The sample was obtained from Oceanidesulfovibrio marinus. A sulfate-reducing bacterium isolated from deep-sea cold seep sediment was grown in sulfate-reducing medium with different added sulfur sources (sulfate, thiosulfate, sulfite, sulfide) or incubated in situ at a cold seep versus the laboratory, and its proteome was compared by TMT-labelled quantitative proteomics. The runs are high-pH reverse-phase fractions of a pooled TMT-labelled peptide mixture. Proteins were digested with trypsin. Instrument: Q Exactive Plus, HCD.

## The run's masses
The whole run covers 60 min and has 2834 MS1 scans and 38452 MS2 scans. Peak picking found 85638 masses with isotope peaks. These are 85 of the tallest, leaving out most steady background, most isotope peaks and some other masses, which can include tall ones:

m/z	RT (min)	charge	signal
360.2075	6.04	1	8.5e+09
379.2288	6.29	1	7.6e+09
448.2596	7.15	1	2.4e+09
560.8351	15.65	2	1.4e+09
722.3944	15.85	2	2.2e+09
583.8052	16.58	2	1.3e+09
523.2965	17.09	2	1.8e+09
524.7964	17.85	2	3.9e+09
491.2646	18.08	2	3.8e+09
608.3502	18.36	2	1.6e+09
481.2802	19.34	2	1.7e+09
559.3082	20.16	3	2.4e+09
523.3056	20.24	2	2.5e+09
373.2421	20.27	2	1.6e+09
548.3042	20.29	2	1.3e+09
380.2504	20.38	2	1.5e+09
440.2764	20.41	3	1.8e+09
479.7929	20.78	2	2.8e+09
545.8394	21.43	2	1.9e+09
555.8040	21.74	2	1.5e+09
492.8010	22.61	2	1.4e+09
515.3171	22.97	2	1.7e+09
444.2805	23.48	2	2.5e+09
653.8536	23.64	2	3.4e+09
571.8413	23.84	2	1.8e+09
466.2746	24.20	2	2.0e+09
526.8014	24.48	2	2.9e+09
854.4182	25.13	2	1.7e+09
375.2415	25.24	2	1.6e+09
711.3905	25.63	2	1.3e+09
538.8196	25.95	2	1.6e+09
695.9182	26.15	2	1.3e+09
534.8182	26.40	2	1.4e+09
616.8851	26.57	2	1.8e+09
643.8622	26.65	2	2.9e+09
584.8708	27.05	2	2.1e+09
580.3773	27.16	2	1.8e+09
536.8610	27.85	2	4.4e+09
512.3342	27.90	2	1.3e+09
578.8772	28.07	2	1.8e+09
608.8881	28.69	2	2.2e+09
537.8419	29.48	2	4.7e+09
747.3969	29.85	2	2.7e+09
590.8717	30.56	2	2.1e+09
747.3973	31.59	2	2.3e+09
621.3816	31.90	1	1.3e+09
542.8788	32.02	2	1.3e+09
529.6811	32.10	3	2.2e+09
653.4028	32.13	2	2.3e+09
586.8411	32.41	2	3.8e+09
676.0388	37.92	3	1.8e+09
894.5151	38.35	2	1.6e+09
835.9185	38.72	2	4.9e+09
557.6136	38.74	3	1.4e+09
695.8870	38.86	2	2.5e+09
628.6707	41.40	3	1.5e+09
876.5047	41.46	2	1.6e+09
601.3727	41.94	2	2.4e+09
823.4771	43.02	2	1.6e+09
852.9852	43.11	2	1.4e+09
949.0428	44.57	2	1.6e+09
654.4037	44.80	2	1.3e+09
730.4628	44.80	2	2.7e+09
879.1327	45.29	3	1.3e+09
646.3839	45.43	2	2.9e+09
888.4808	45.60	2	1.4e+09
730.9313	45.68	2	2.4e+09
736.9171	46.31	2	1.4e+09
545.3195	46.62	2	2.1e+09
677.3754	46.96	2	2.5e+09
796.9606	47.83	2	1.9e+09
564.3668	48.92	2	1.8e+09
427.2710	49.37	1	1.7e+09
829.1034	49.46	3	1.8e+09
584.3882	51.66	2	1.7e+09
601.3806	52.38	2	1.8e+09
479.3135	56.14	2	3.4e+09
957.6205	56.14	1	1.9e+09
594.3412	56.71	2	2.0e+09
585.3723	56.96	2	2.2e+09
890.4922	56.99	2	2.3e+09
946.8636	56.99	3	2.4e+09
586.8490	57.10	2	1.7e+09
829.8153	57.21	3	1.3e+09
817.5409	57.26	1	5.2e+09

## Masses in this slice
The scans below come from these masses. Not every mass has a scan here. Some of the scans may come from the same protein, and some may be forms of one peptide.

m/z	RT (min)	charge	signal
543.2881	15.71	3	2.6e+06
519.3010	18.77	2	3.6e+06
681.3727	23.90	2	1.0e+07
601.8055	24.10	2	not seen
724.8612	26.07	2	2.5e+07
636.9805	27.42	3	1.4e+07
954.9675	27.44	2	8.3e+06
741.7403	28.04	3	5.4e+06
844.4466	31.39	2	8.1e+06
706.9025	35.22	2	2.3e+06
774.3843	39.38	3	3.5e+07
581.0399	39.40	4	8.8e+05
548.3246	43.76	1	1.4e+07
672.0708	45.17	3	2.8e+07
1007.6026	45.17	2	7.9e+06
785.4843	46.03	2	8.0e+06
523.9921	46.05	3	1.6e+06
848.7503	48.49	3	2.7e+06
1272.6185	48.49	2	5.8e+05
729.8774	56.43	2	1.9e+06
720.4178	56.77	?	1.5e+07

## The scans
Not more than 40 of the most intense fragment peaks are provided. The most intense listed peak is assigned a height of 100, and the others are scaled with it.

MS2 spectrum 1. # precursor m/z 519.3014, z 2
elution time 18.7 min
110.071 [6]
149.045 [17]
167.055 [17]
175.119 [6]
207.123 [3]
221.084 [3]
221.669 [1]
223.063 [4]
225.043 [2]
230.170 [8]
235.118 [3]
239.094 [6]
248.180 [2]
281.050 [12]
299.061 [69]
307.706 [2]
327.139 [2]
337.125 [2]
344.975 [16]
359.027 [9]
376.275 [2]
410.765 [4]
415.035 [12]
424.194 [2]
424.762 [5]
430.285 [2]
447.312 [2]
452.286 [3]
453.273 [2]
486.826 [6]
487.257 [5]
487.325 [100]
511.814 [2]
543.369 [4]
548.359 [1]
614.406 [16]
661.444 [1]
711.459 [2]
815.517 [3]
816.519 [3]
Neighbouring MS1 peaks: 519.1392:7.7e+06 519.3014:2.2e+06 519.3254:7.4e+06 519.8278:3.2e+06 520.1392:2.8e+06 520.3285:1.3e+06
Proposed sequence: [TMT6plex]-VTIAPHGN
Confidence in the match: probable, 85%
Competing matches: other - unlikely, 15%
Interpreted peaks: {"614.41": "b4+", "230.17": "intact tag", "110.07": "imm H", "424.76": "b6++", "543.37": "b3+", "424.19": "y4+", "453.27": "b7++", "711.46": "b5+", "327.14": "y3+", "430.29": "b2+"}

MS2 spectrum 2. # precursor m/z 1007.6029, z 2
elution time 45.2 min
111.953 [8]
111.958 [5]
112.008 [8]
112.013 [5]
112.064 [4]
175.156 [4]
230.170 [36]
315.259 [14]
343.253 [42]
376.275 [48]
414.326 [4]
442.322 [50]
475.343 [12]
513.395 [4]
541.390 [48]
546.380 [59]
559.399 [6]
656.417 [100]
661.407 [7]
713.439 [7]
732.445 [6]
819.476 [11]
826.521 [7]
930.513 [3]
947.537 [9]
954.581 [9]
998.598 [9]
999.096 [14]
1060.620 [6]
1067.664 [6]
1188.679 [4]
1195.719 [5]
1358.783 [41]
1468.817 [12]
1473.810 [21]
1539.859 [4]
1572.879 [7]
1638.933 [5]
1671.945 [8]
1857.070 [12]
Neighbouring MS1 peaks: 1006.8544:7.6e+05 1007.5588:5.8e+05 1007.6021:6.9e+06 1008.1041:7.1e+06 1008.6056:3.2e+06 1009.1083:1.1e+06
Proposed sequence: [TMT6plex]-IVVN[Deamidated]GLQIQSADAVK[TMT6plex]
Confidence in the match: confident, 99%
Interpreted peaks: {"656.42": "b4+", "546.38": "y3+", "442.32": "b2+", "376.28": "y1+", "541.39": "b3+", "343.25": "b1+", "1358.78": "y11+", "230.17": "intact tag", "1473.81": "y12+", "999.10": "precursor-H2O++ iso1", "315.26": "a1+", "1468.82": "b12+", "475.34": "y2+", "819.48": "y6+", "954.58": "b7+", "947.54": "y7+", "998.60": "precursor-H2O++", "1671.95": "y14+", "1572.88": "y13+", "826.52": "b6+", "661.41": "y4+", "713.44": "b5+", "732.45": "y5+", "1067.66": "b8+", "1060.62": "y8+", "1638.93": "b14+", "1195.72": "b9+", "1539.86": "b13+", "513.40": "a3+", "1188.68": "y9+", "414.33": "a2+", "930.51": "y7-NH3+"}

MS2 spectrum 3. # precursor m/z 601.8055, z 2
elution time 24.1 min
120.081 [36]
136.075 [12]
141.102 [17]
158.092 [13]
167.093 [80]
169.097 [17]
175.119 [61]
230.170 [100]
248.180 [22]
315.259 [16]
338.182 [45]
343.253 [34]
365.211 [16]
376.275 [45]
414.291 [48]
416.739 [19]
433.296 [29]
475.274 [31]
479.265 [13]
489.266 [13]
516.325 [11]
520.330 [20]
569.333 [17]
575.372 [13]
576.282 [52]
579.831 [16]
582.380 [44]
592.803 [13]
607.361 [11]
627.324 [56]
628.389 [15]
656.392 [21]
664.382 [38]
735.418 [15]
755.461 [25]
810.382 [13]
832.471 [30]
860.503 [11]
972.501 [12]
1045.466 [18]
Proposed sequence: [TMT6plex]-SGSN[Deamidated]SFFAR
Confidence in the match: possible, 50%
Competing matches: other - possible, 50%
Interpreted peaks: {"230.17": "intact tag", "175.12": "y1+", "627.32": "y5+", "576.28": "b4+", "120.08": "imm F", "592.80": "precursor-H2O++", "158.09": "y1-NH3+", "810.38": "b6+"}

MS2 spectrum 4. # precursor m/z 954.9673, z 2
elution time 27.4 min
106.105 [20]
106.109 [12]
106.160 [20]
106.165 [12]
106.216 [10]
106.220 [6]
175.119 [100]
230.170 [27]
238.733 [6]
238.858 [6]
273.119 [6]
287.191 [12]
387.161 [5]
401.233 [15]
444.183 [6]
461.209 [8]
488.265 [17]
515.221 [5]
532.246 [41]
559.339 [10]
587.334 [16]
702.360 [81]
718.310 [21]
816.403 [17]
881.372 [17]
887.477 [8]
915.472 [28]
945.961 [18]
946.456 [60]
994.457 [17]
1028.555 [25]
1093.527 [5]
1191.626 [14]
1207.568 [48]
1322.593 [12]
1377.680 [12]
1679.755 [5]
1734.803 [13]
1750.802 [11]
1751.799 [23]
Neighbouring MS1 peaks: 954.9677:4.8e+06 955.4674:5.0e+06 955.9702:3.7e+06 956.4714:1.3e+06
Proposed sequence: [TMT6plex]-GNSVDNVLYGEAGNDR
Confidence in the match: confident, 99%
Interpreted peaks: {"175.12": "y1+", "702.36": "b5+", "946.46": "precursor-NH3++", "1207.57": "y11+", "532.25": "y5+", "915.47": "b7+", "230.17": "intact tag", "1028.56": "b8+", "718.31": "y7+", "945.96": "precursor-H2O++", "881.37": "y8+", "488.27": "b3+", "816.40": "b6+", "994.46": "y9+", "587.33": "b4+", "401.23": "b2+", "1191.63": "b9+", "1734.80": "b15+", "287.19": "b1+", "1377.68": "b11+", "1322.59": "y12+", "559.34": "a4+", "461.21": "y4+", "887.48": "a7+", "273.12": "y2-NH3+", "444.18": "y4-NH3+", "515.22": "y5-NH3+", "387.16": "y3-NH3+", "1093.53": "y10+"}

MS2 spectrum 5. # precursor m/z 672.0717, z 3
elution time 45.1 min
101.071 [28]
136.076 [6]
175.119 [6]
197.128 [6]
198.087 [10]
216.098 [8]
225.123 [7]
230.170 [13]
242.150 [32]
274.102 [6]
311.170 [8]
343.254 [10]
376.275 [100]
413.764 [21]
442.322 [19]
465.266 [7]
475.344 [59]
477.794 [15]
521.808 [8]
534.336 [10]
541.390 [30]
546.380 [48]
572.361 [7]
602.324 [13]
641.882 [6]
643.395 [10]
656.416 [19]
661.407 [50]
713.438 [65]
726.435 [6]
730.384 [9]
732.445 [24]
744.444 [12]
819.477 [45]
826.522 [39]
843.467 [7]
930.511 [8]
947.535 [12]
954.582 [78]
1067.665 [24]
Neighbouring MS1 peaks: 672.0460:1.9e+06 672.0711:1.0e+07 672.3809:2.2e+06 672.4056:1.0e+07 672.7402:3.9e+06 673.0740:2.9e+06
The same neutral mass as scan 2, in a different charge state and at about the same time. The peaks in common include scan 2's b8+, y1+, y2+, y3+, y4+, y5+, y6+ and y7+.
Proposed sequence: [TMT6plex]-IVVN[Deamidated]GLQIQSADAVK[TMT6plex]
Confidence in the match: confident, 99%
Interpreted peaks: {"376.28": "y1+", "954.58": "b7+", "713.44": "b5+", "475.34": "y2+", "661.41": "y4+", "546.38": "y3+", "819.48": "y6+", "826.52": "b6+", "242.15": "internal LQ", "541.39": "b3+", "101.07": "imm Q", "732.45": "y5+", "1067.67": "b8+", "442.32": "b2+", "656.42": "b4+", "230.17": "intact tag", "947.54": "y7+", "643.40": "y4-H2O+", "198.09": "internal QS-H2O", "343.25": "b1+", "930.51": "y7-NH3+", "521.81": "y8-H2O++", "216.10": "internal QS", "465.27": "y7-H2O++", "274.10": "internal SAD"}

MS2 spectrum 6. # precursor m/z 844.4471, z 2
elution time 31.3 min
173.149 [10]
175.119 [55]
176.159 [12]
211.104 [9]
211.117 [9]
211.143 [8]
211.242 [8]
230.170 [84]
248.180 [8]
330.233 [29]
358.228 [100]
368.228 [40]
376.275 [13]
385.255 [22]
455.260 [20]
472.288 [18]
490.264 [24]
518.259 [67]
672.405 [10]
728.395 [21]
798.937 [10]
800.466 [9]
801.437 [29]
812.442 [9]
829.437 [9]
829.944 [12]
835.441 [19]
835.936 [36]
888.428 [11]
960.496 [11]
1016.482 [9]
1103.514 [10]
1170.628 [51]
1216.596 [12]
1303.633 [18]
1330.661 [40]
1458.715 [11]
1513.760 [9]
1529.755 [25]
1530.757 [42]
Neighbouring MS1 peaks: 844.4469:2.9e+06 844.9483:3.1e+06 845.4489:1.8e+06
Proposed sequence: [TMT6plex]-QC[Carbamidomethyl]PIC[Carbamidomethyl]QSISPLR
Confidence in the match: confident, 99%
Interpreted peaks: {"358.23": "b1+", "230.17": "intact tag", "518.26": "b2+", "175.12": "y1+", "1170.63": "y10+", "1330.66": "y11+", "368.23": "y3-NH3+", "835.94": "precursor-NH3++", "330.23": "a1+", "490.26": "a2+", "385.26": "y3+", "728.40": "b4+", "455.26": "y4-NH3+", "835.44": "precursor-H2O++", "472.29": "y4+", "1303.63": "b9+", "1216.60": "b8+", "960.50": "y8+", "888.43": "b5+", "1103.51": "b7+", "672.41": "y6+", "1016.48": "b6+", "1513.76": "b11+", "800.47": "y7+", "211.14": "internal PI"}

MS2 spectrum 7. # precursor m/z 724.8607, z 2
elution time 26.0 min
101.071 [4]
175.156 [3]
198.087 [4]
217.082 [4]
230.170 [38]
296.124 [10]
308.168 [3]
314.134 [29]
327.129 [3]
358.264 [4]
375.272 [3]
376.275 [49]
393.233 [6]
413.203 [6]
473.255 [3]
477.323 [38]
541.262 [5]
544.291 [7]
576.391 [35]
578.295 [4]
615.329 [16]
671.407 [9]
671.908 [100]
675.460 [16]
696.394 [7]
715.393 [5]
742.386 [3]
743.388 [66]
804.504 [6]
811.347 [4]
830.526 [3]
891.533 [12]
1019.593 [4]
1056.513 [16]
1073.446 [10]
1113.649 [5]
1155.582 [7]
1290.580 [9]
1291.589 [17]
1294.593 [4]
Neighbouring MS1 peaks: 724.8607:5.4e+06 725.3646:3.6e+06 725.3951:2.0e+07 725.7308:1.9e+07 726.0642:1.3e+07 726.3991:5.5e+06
Proposed sequence: [TMT6plex]-YC[Carbamidomethyl]EEFDK[TMT6plex]
Confidence in the match: probable, 90%
Interpreted peaks: {"376.28": "y1+", "230.17": "intact tag", "1073.45": "b6+", "393.23": "b1+", "811.35": "b4+", "358.26": "y1-H2O+"}
Probable second peptide in the scan: [TMT6plex]-NEAAQPTDVQSEVVTK[TMT6plex] (3+), giving b2+ 473.26, y2+ 477.32, b3+ 544.29, y3+ 576.39, b4+ 615.33, y4+ 675.46, b5+ 743.39, y5+ 804.50, y6+ 891.53, y7+ 1019.59, b8+ 1056.51, b9+ 1155.58

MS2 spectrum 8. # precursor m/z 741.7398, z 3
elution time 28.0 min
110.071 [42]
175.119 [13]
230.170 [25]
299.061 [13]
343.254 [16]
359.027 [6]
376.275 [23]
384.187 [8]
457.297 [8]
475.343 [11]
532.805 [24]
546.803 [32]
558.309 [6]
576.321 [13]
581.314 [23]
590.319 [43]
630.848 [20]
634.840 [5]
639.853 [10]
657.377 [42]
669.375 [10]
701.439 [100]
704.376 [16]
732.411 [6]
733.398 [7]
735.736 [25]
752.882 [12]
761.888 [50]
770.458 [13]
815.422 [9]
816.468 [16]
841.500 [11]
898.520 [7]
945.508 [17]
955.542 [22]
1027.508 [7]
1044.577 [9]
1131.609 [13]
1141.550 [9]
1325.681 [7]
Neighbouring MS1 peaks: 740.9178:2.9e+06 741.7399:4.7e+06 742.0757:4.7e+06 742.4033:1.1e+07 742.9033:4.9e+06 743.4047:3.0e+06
Proposed sequence: [TMT6plex]-EAGAVLAGGHSVEDPEVK[TMT6plex]
Confidence in the match: confident, 99%
Interpreted peaks: {"701.44": "y4+", "761.89": "b14++", "590.32": "b11++", "110.07": "imm H", "657.38": "b5+", "546.80": "b10++", "735.74": "precursor-H2O+++", "230.17": "intact tag", "376.28": "y1+", "581.31": "b11-H2O++", "955.54": "b9+", "630.85": "b12-H2O++", "945.51": "y6+", "816.47": "y5+", "704.38": "b13++", "770.46": "b6+", "1131.61": "y8+", "752.88": "b14-H2O++", "475.34": "y2+", "841.50": "b7+", "639.85": "b12++", "1044.58": "y7+", "898.52": "b8+", "1325.68": "y10+", "558.31": "b4+", "634.84": "y9++"}
Probable second peptide in the scan: [TMT6plex]-LNPDEATLPER (2+), giving y1+ 175.12, b2+ 457.30, b4+ 669.38, y7+ 815.42, y9+ 1027.51, y10+ 1141.55

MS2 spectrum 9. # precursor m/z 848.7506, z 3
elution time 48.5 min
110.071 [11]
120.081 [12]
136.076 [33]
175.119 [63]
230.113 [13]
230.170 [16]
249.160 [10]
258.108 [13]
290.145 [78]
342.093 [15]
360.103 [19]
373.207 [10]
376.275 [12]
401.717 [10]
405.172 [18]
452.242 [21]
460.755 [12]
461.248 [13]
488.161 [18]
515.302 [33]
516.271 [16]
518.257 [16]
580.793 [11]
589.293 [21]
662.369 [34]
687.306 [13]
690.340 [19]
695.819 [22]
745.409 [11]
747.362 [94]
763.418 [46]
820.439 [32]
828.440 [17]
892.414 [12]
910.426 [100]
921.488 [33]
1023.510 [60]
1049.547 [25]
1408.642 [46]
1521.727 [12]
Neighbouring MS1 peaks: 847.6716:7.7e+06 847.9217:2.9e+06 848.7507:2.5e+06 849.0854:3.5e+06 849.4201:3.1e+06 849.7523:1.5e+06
Proposed sequence: [TMT6plex]-GLDFTGTQEDDIIYGTALDDR
Confidence in the match: confident, 99%
Interpreted peaks: {"910.43": "y8+", "747.36": "y7+", "290.15": "y2+", "175.12": "y1+", "1023.51": "y9+", "1408.64": "b11+", "763.42": "b5+", "662.37": "b4+", "136.08": "imm Y", "515.30": "b3+", "921.49": "b7+", "820.44": "b6+", "1049.55": "b8+", "589.29": "y5+", "360.10": "internal EDD", "690.34": "y6+", "488.16": "internal QEDD", "405.17": "y3+", "230.17": "intact tag", "518.26": "y4+", "342.09": "internal EDD-H2O", "258.11": "internal QE", "230.11": "internal TQ", "892.41": "y8-H2O+", "120.08": "imm F", "1521.73": "b12+", "745.41": "b5-H2O+"}

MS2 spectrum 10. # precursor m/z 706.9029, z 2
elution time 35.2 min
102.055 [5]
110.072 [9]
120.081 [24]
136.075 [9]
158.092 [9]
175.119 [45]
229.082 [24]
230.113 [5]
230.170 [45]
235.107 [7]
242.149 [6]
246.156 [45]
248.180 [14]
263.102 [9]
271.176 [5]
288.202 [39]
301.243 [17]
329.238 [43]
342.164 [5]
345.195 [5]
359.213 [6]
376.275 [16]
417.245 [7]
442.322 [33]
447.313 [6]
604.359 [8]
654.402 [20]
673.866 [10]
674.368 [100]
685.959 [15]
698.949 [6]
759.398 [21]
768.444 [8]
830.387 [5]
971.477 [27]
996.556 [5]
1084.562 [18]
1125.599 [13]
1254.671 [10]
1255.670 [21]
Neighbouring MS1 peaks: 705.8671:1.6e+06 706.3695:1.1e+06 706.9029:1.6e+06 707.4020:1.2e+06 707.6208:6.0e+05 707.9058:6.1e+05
Proposed sequence: [TMT6plex]-VLPDNVEEIR
Confidence in the match: confident, 99%
Interpreted peaks: {"230.17": "intact tag", "175.12": "y1+", "329.24": "b1+", "288.20": "y2+", "442.32": "b2+", "971.48": "y8+", "759.40": "y6+", "654.40": "b4+", "1084.56": "y9+", "301.24": "a1+", "1125.60": "b8+", "158.09": "y1-NH3+", "768.44": "b5+", "417.25": "y3+", "271.18": "y2-NH3+", "102.06": "imm E", "996.56": "b7+"}

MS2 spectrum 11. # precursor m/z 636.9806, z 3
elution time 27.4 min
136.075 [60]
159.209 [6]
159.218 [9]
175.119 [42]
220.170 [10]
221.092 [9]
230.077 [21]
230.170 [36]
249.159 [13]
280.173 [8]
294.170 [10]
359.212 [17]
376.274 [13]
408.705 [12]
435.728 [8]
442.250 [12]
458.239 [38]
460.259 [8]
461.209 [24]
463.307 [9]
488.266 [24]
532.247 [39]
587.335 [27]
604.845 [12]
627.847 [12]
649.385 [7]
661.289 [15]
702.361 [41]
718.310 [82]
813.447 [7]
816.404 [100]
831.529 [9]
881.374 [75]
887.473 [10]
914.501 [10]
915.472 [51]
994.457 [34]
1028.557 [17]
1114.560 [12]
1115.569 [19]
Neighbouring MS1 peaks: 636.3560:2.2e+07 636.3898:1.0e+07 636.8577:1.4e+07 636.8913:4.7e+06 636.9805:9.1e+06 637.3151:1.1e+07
The same neutral mass as scan 4, in a different charge state and at about the same time. The peaks in common include scan 4's b7+, b8+, y1+, y4+, y5+, y7+, y8+ and y9+.
Proposed sequence: [TMT6plex]-GNSVDNVLYGEAGNDR
Confidence in the match: confident, 99%
Interpreted peaks: {"816.40": "b6+", "718.31": "y7+", "881.37": "y8+", "136.08": "imm Y", "915.47": "b7+", "175.12": "y1+", "702.36": "b5+", "532.25": "y5+", "230.17": "intact tag", "994.46": "y9+", "587.34": "b4+", "488.27": "b3+", "461.21": "y4+", "230.08": "internal DN", "1028.56": "b8+", "661.29": "y6+", "887.47": "a7+", "221.09": "internal YG"}

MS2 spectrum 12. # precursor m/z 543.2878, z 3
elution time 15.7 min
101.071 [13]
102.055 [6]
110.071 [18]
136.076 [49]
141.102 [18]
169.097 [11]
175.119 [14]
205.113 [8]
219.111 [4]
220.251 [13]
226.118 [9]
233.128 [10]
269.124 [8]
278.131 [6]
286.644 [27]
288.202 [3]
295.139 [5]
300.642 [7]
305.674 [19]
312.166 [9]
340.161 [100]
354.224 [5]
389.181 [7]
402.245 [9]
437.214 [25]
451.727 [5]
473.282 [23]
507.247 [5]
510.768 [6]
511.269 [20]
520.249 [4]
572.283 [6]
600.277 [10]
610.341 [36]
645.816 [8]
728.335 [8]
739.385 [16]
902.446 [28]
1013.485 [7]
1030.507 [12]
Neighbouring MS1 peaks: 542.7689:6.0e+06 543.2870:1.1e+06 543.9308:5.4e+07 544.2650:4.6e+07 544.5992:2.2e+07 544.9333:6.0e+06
Proposed sequence: [TMT6plex]-YDPDNSPPHK[TMT6plex]
Confidence in the match: possible, 45%
Competing matches: [TMT6plex]-ERTHQGRGMNGR - unlikely, 10%; other - possible, 45%
Different peptides fit this precursor.
Interpreted peaks for the leading candidate: {"136.08": "imm Y", "110.07": "imm H", "354.22": "y4++"}

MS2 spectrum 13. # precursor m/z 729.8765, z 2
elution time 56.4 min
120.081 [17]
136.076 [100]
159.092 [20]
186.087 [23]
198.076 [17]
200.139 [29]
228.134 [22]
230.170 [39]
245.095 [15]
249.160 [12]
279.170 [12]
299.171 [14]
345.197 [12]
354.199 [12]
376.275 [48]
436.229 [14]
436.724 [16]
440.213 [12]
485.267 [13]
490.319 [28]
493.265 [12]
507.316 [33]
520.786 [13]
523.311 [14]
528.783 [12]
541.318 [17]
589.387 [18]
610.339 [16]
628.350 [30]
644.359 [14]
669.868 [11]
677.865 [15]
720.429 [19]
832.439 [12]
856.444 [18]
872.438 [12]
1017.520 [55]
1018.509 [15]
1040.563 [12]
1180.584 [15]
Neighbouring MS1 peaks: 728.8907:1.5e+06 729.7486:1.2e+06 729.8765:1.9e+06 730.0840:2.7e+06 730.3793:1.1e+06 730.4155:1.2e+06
Proposed sequence: [TMT6plex]-WIDSTGQYIF
Confidence in the match: possible, 60%
Competing matches: other - possible, 40%
Interpreted peaks: {"136.08": "imm Y", "1017.52": "b7+", "230.17": "intact tag", "159.09": "imm W", "120.08": "imm F", "1180.58": "b8+", "644.36": "b3+", "832.44": "b5+", "279.17": "y2+"}

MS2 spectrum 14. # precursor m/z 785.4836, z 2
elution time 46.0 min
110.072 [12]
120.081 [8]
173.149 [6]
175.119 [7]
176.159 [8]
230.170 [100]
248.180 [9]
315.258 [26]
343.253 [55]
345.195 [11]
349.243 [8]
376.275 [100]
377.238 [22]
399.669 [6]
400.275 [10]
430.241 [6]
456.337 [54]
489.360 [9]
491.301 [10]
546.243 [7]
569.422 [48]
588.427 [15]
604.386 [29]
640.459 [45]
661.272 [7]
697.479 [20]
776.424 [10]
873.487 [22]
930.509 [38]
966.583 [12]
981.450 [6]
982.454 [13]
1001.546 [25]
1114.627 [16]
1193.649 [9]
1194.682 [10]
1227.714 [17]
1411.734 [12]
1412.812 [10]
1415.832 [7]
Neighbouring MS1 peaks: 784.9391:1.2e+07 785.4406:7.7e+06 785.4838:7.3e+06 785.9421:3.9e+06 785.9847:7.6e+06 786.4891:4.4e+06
Proposed sequence: [TMT6plex]-ILLAGPGDIDK[TMT6plex]
Confidence in the match: confident, 99%
Interpreted peaks: {"230.17": "intact tag", "376.28": "y1+", "343.25": "b1+", "456.34": "b2+", "569.42": "b3+", "640.46": "b4+", "930.51": "y7+", "604.39": "y3+", "315.26": "a1+", "1001.55": "y8+", "873.49": "y6+", "697.48": "b5+", "1227.71": "y10+", "1114.63": "y9+", "966.58": "b8+", "1194.68": "b10+", "491.30": "y2+"}

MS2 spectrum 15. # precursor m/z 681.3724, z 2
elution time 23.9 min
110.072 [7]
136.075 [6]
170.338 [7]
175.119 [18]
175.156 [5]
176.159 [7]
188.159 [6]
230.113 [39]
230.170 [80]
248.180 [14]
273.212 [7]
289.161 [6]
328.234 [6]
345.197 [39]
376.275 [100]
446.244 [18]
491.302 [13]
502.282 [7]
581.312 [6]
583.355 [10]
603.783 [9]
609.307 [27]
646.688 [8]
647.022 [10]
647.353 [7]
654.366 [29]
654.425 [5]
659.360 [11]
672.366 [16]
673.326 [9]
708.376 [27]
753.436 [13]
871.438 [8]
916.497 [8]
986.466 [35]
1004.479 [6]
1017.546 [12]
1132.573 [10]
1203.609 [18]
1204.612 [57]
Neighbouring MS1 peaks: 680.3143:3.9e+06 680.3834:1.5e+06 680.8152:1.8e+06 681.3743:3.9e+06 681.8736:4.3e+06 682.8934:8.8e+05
Proposed sequence: [TMT6plex]-DTYVYDK[TMT6plex]
Confidence in the match: confident, 99%
Interpreted peaks: {"376.28": "y1+", "230.17": "intact tag", "345.20": "b1+", "986.47": "b6+", "654.37": "y3+", "708.38": "b4+", "609.31": "b3+", "446.24": "b2+", "672.37": "precursor-H2O++", "491.30": "y2+", "753.44": "y4+", "1017.55": "y6+", "871.44": "b5+", "916.50": "y5+", "581.31": "a3+", "136.08": "imm Y"}

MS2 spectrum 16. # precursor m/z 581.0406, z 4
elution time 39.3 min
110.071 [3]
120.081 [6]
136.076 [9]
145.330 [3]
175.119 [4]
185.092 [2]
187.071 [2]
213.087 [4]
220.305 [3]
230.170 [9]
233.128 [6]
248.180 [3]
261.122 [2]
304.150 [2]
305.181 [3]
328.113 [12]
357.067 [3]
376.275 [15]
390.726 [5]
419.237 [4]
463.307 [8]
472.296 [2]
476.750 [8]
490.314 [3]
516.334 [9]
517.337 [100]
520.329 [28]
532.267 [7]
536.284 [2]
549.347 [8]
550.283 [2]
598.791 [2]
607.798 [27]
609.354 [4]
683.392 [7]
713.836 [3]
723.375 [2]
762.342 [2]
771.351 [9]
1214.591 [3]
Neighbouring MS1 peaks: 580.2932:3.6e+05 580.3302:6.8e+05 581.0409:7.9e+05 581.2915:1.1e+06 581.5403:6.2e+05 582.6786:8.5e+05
Proposed sequence: [TMT6plex]-EIHLDDFDPDDPYGSK[TMT6plex]
Confidence in the match: confident, 99%
Interpreted peaks: {"520.33": "y3+", "607.80": "b8++", "376.28": "y1+", "328.11": "internal DPD", "771.35": "b11++", "136.08": "imm Y", "230.17": "intact tag", "476.75": "b6++", "463.31": "y2+", "683.39": "y4+", "233.13": "internal PY-CO", "120.08": "imm F", "390.73": "y5++", "213.09": "internal DP", "419.24": "b5++", "609.35": "b3+", "305.18": "b3++", "1214.59": "b8+", "110.07": "imm H", "713.84": "b10++", "550.28": "b7++", "762.34": "b11-H2O++", "472.30": "b2+", "598.79": "b8-H2O++", "261.12": "internal PY", "185.09": "internal DP-CO"}

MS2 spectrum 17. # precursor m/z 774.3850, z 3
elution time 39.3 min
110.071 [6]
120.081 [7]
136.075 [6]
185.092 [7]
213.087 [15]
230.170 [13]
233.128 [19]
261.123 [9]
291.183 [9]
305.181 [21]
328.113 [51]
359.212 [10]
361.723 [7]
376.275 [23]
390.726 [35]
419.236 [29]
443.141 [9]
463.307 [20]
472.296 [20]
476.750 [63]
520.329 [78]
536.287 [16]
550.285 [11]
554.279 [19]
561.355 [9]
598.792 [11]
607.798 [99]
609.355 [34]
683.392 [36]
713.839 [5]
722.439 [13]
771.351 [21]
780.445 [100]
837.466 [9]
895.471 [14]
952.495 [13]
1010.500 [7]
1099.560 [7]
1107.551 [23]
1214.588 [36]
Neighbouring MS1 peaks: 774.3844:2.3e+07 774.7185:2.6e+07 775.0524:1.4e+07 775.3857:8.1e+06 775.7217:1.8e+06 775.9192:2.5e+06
Same neutral mass as scan 16, in a different charge state and at about the same time. The peaks in common include scan 16's b8++, b10++, b11++, y1+, y2+, y3+, y4+ and y5++.
Proposed sequence: [TMT6plex]-EIHLDDFDPDDPYGSK[TMT6plex]
Confidence in the match: confident, 99%
Interpreted peaks: {"780.45": "y5+", "607.80": "b8++", "520.33": "y3+", "476.75": "b6++", "328.11": "internal DPD", "683.39": "y4+", "1214.59": "b8+", "390.73": "y5++", "609.36": "b3+", "419.24": "b5++", "1107.55": "y8+", "376.28": "y1+", "771.35": "b11++", "305.18": "b3++", "472.30": "b2+", "463.31": "y2+", "554.28": "y8++", "233.13": "internal PY-CO", "213.09": "internal DP", "895.47": "y6+", "722.44": "b4+", "230.17": "intact tag", "952.50": "b6+", "598.79": "b8-H2O++", "550.29": "b7++", "359.21": "b1+", "837.47": "b5+", "443.14": "internal DPDD", "261.12": "internal PY", "361.72": "b4++", "1010.50": "y7+", "1099.56": "b7+", "185.09": "internal DP-CO", "120.08": "imm F", "110.07": "imm H", "136.08": "imm Y", "713.84": "b10++"}

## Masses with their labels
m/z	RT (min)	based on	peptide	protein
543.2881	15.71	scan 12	[TMT6plex]-YDPDNSPPHK[TMT6plex] (only a guess)	Glycosyltransferase (A0ABX6NGQ2), if the peptide is right
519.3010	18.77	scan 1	[TMT6plex]-VTIAPHGN	Glycosyltransferase (A0ABX6NGQ2)
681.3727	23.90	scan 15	[TMT6plex]-DTYVYDK[TMT6plex]	Dystroglycan-type cadherin-like domain-containing protein (A0ABX6NBN9)
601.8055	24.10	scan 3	[TMT6plex]-SGSN[Deamidated]SFFAR (uncertain)	Dystroglycan-type cadherin-like domain-containing protein (A0ABX6NBN9), if the peptide is right
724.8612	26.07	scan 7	[TMT6plex]-YC[Carbamidomethyl]EEFDK[TMT6plex]	Dystroglycan-type cadherin-like domain-containing protein (A0ABX6NBN9)
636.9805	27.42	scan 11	[TMT6plex]-GNSVDNVLYGEAGNDR	Dystroglycan-type cadherin-like domain-containing protein (A0ABX6NBN9)
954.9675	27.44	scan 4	[TMT6plex]-GNSVDNVLYGEAGNDR	Dystroglycan-type cadherin-like domain-containing protein (A0ABX6NBN9)
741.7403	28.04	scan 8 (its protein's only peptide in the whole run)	[TMT6plex]-EAGAVLAGGHSVEDPEVK[TMT6plex]	selD (rests on one peptide)
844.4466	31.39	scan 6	[TMT6plex]-QC[Carbamidomethyl]PIC[Carbamidomethyl]QSISPLR	Glycosyltransferase (A0ABX6NGQ2)
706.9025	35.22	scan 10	[TMT6plex]-VLPDNVEEIR	Dystroglycan-type cadherin-like domain-containing protein (A0ABX6NBN9)
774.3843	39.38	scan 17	[TMT6plex]-EIHLDDFDPDDPYGSK[TMT6plex]	Dystroglycan-type cadherin-like domain-containing protein (A0ABX6NBN9)
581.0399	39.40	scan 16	[TMT6plex]-EIHLDDFDPDDPYGSK[TMT6plex]	Dystroglycan-type cadherin-like domain-containing protein (A0ABX6NBN9)
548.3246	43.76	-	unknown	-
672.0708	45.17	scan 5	[TMT6plex]-IVVN[Deamidated]GLQIQSADAVK[TMT6plex]	Dystroglycan-type cadherin-like domain-containing protein (A0ABX6NBN9)
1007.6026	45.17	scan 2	[TMT6plex]-IVVN[Deamidated]GLQIQSADAVK[TMT6plex]	Dystroglycan-type cadherin-like domain-containing protein (A0ABX6NBN9)
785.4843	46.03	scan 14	[TMT6plex]-ILLAGPGDIDK[TMT6plex]	Glycosyltransferase (A0ABX6NGQ2)
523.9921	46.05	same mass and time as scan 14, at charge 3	[TMT6plex]-ILLAGPGDIDK[TMT6plex]	Glycosyltransferase (A0ABX6NGQ2)
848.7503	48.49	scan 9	[TMT6plex]-GLDFTGTQEDDIIYGTALDDR	Dystroglycan-type cadherin-like domain-containing protein (A0ABX6NBN9)
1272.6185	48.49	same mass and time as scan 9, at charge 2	[TMT6plex]-GLDFTGTQEDDIIYGTALDDR	Dystroglycan-type cadherin-like domain-containing protein (A0ABX6NBN9)
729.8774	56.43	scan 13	[TMT6plex]-WIDSTGQYIF (uncertain)	Dystroglycan-type cadherin-like domain-containing protein (A0ABX6NBN9), if the peptide is right
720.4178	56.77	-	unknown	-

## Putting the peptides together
- Scans 1, 6 and 14: 3 peptides of Glycosyltransferase (E8L03_13075, A0ABX6NGQ2). These scans cover residues 3-14, 276-286 and 396-403 of its 950 residues. Scan 12 may belong here too.
- Scans 2, 4, 5, 7, 9, 10, 11, 15, 16 and 17: 7 peptides of Dystroglycan-type cadherin-like domain-containing protein (E8L03_03300, A0ABX6NBN9). These scans cover residues 379-385, 401-415, 1192-1207, 1228-1248, 1755-1764, 1865-1880 and 2542-2548 of its 2637 residues. Scans 3 and 13 may belong here too.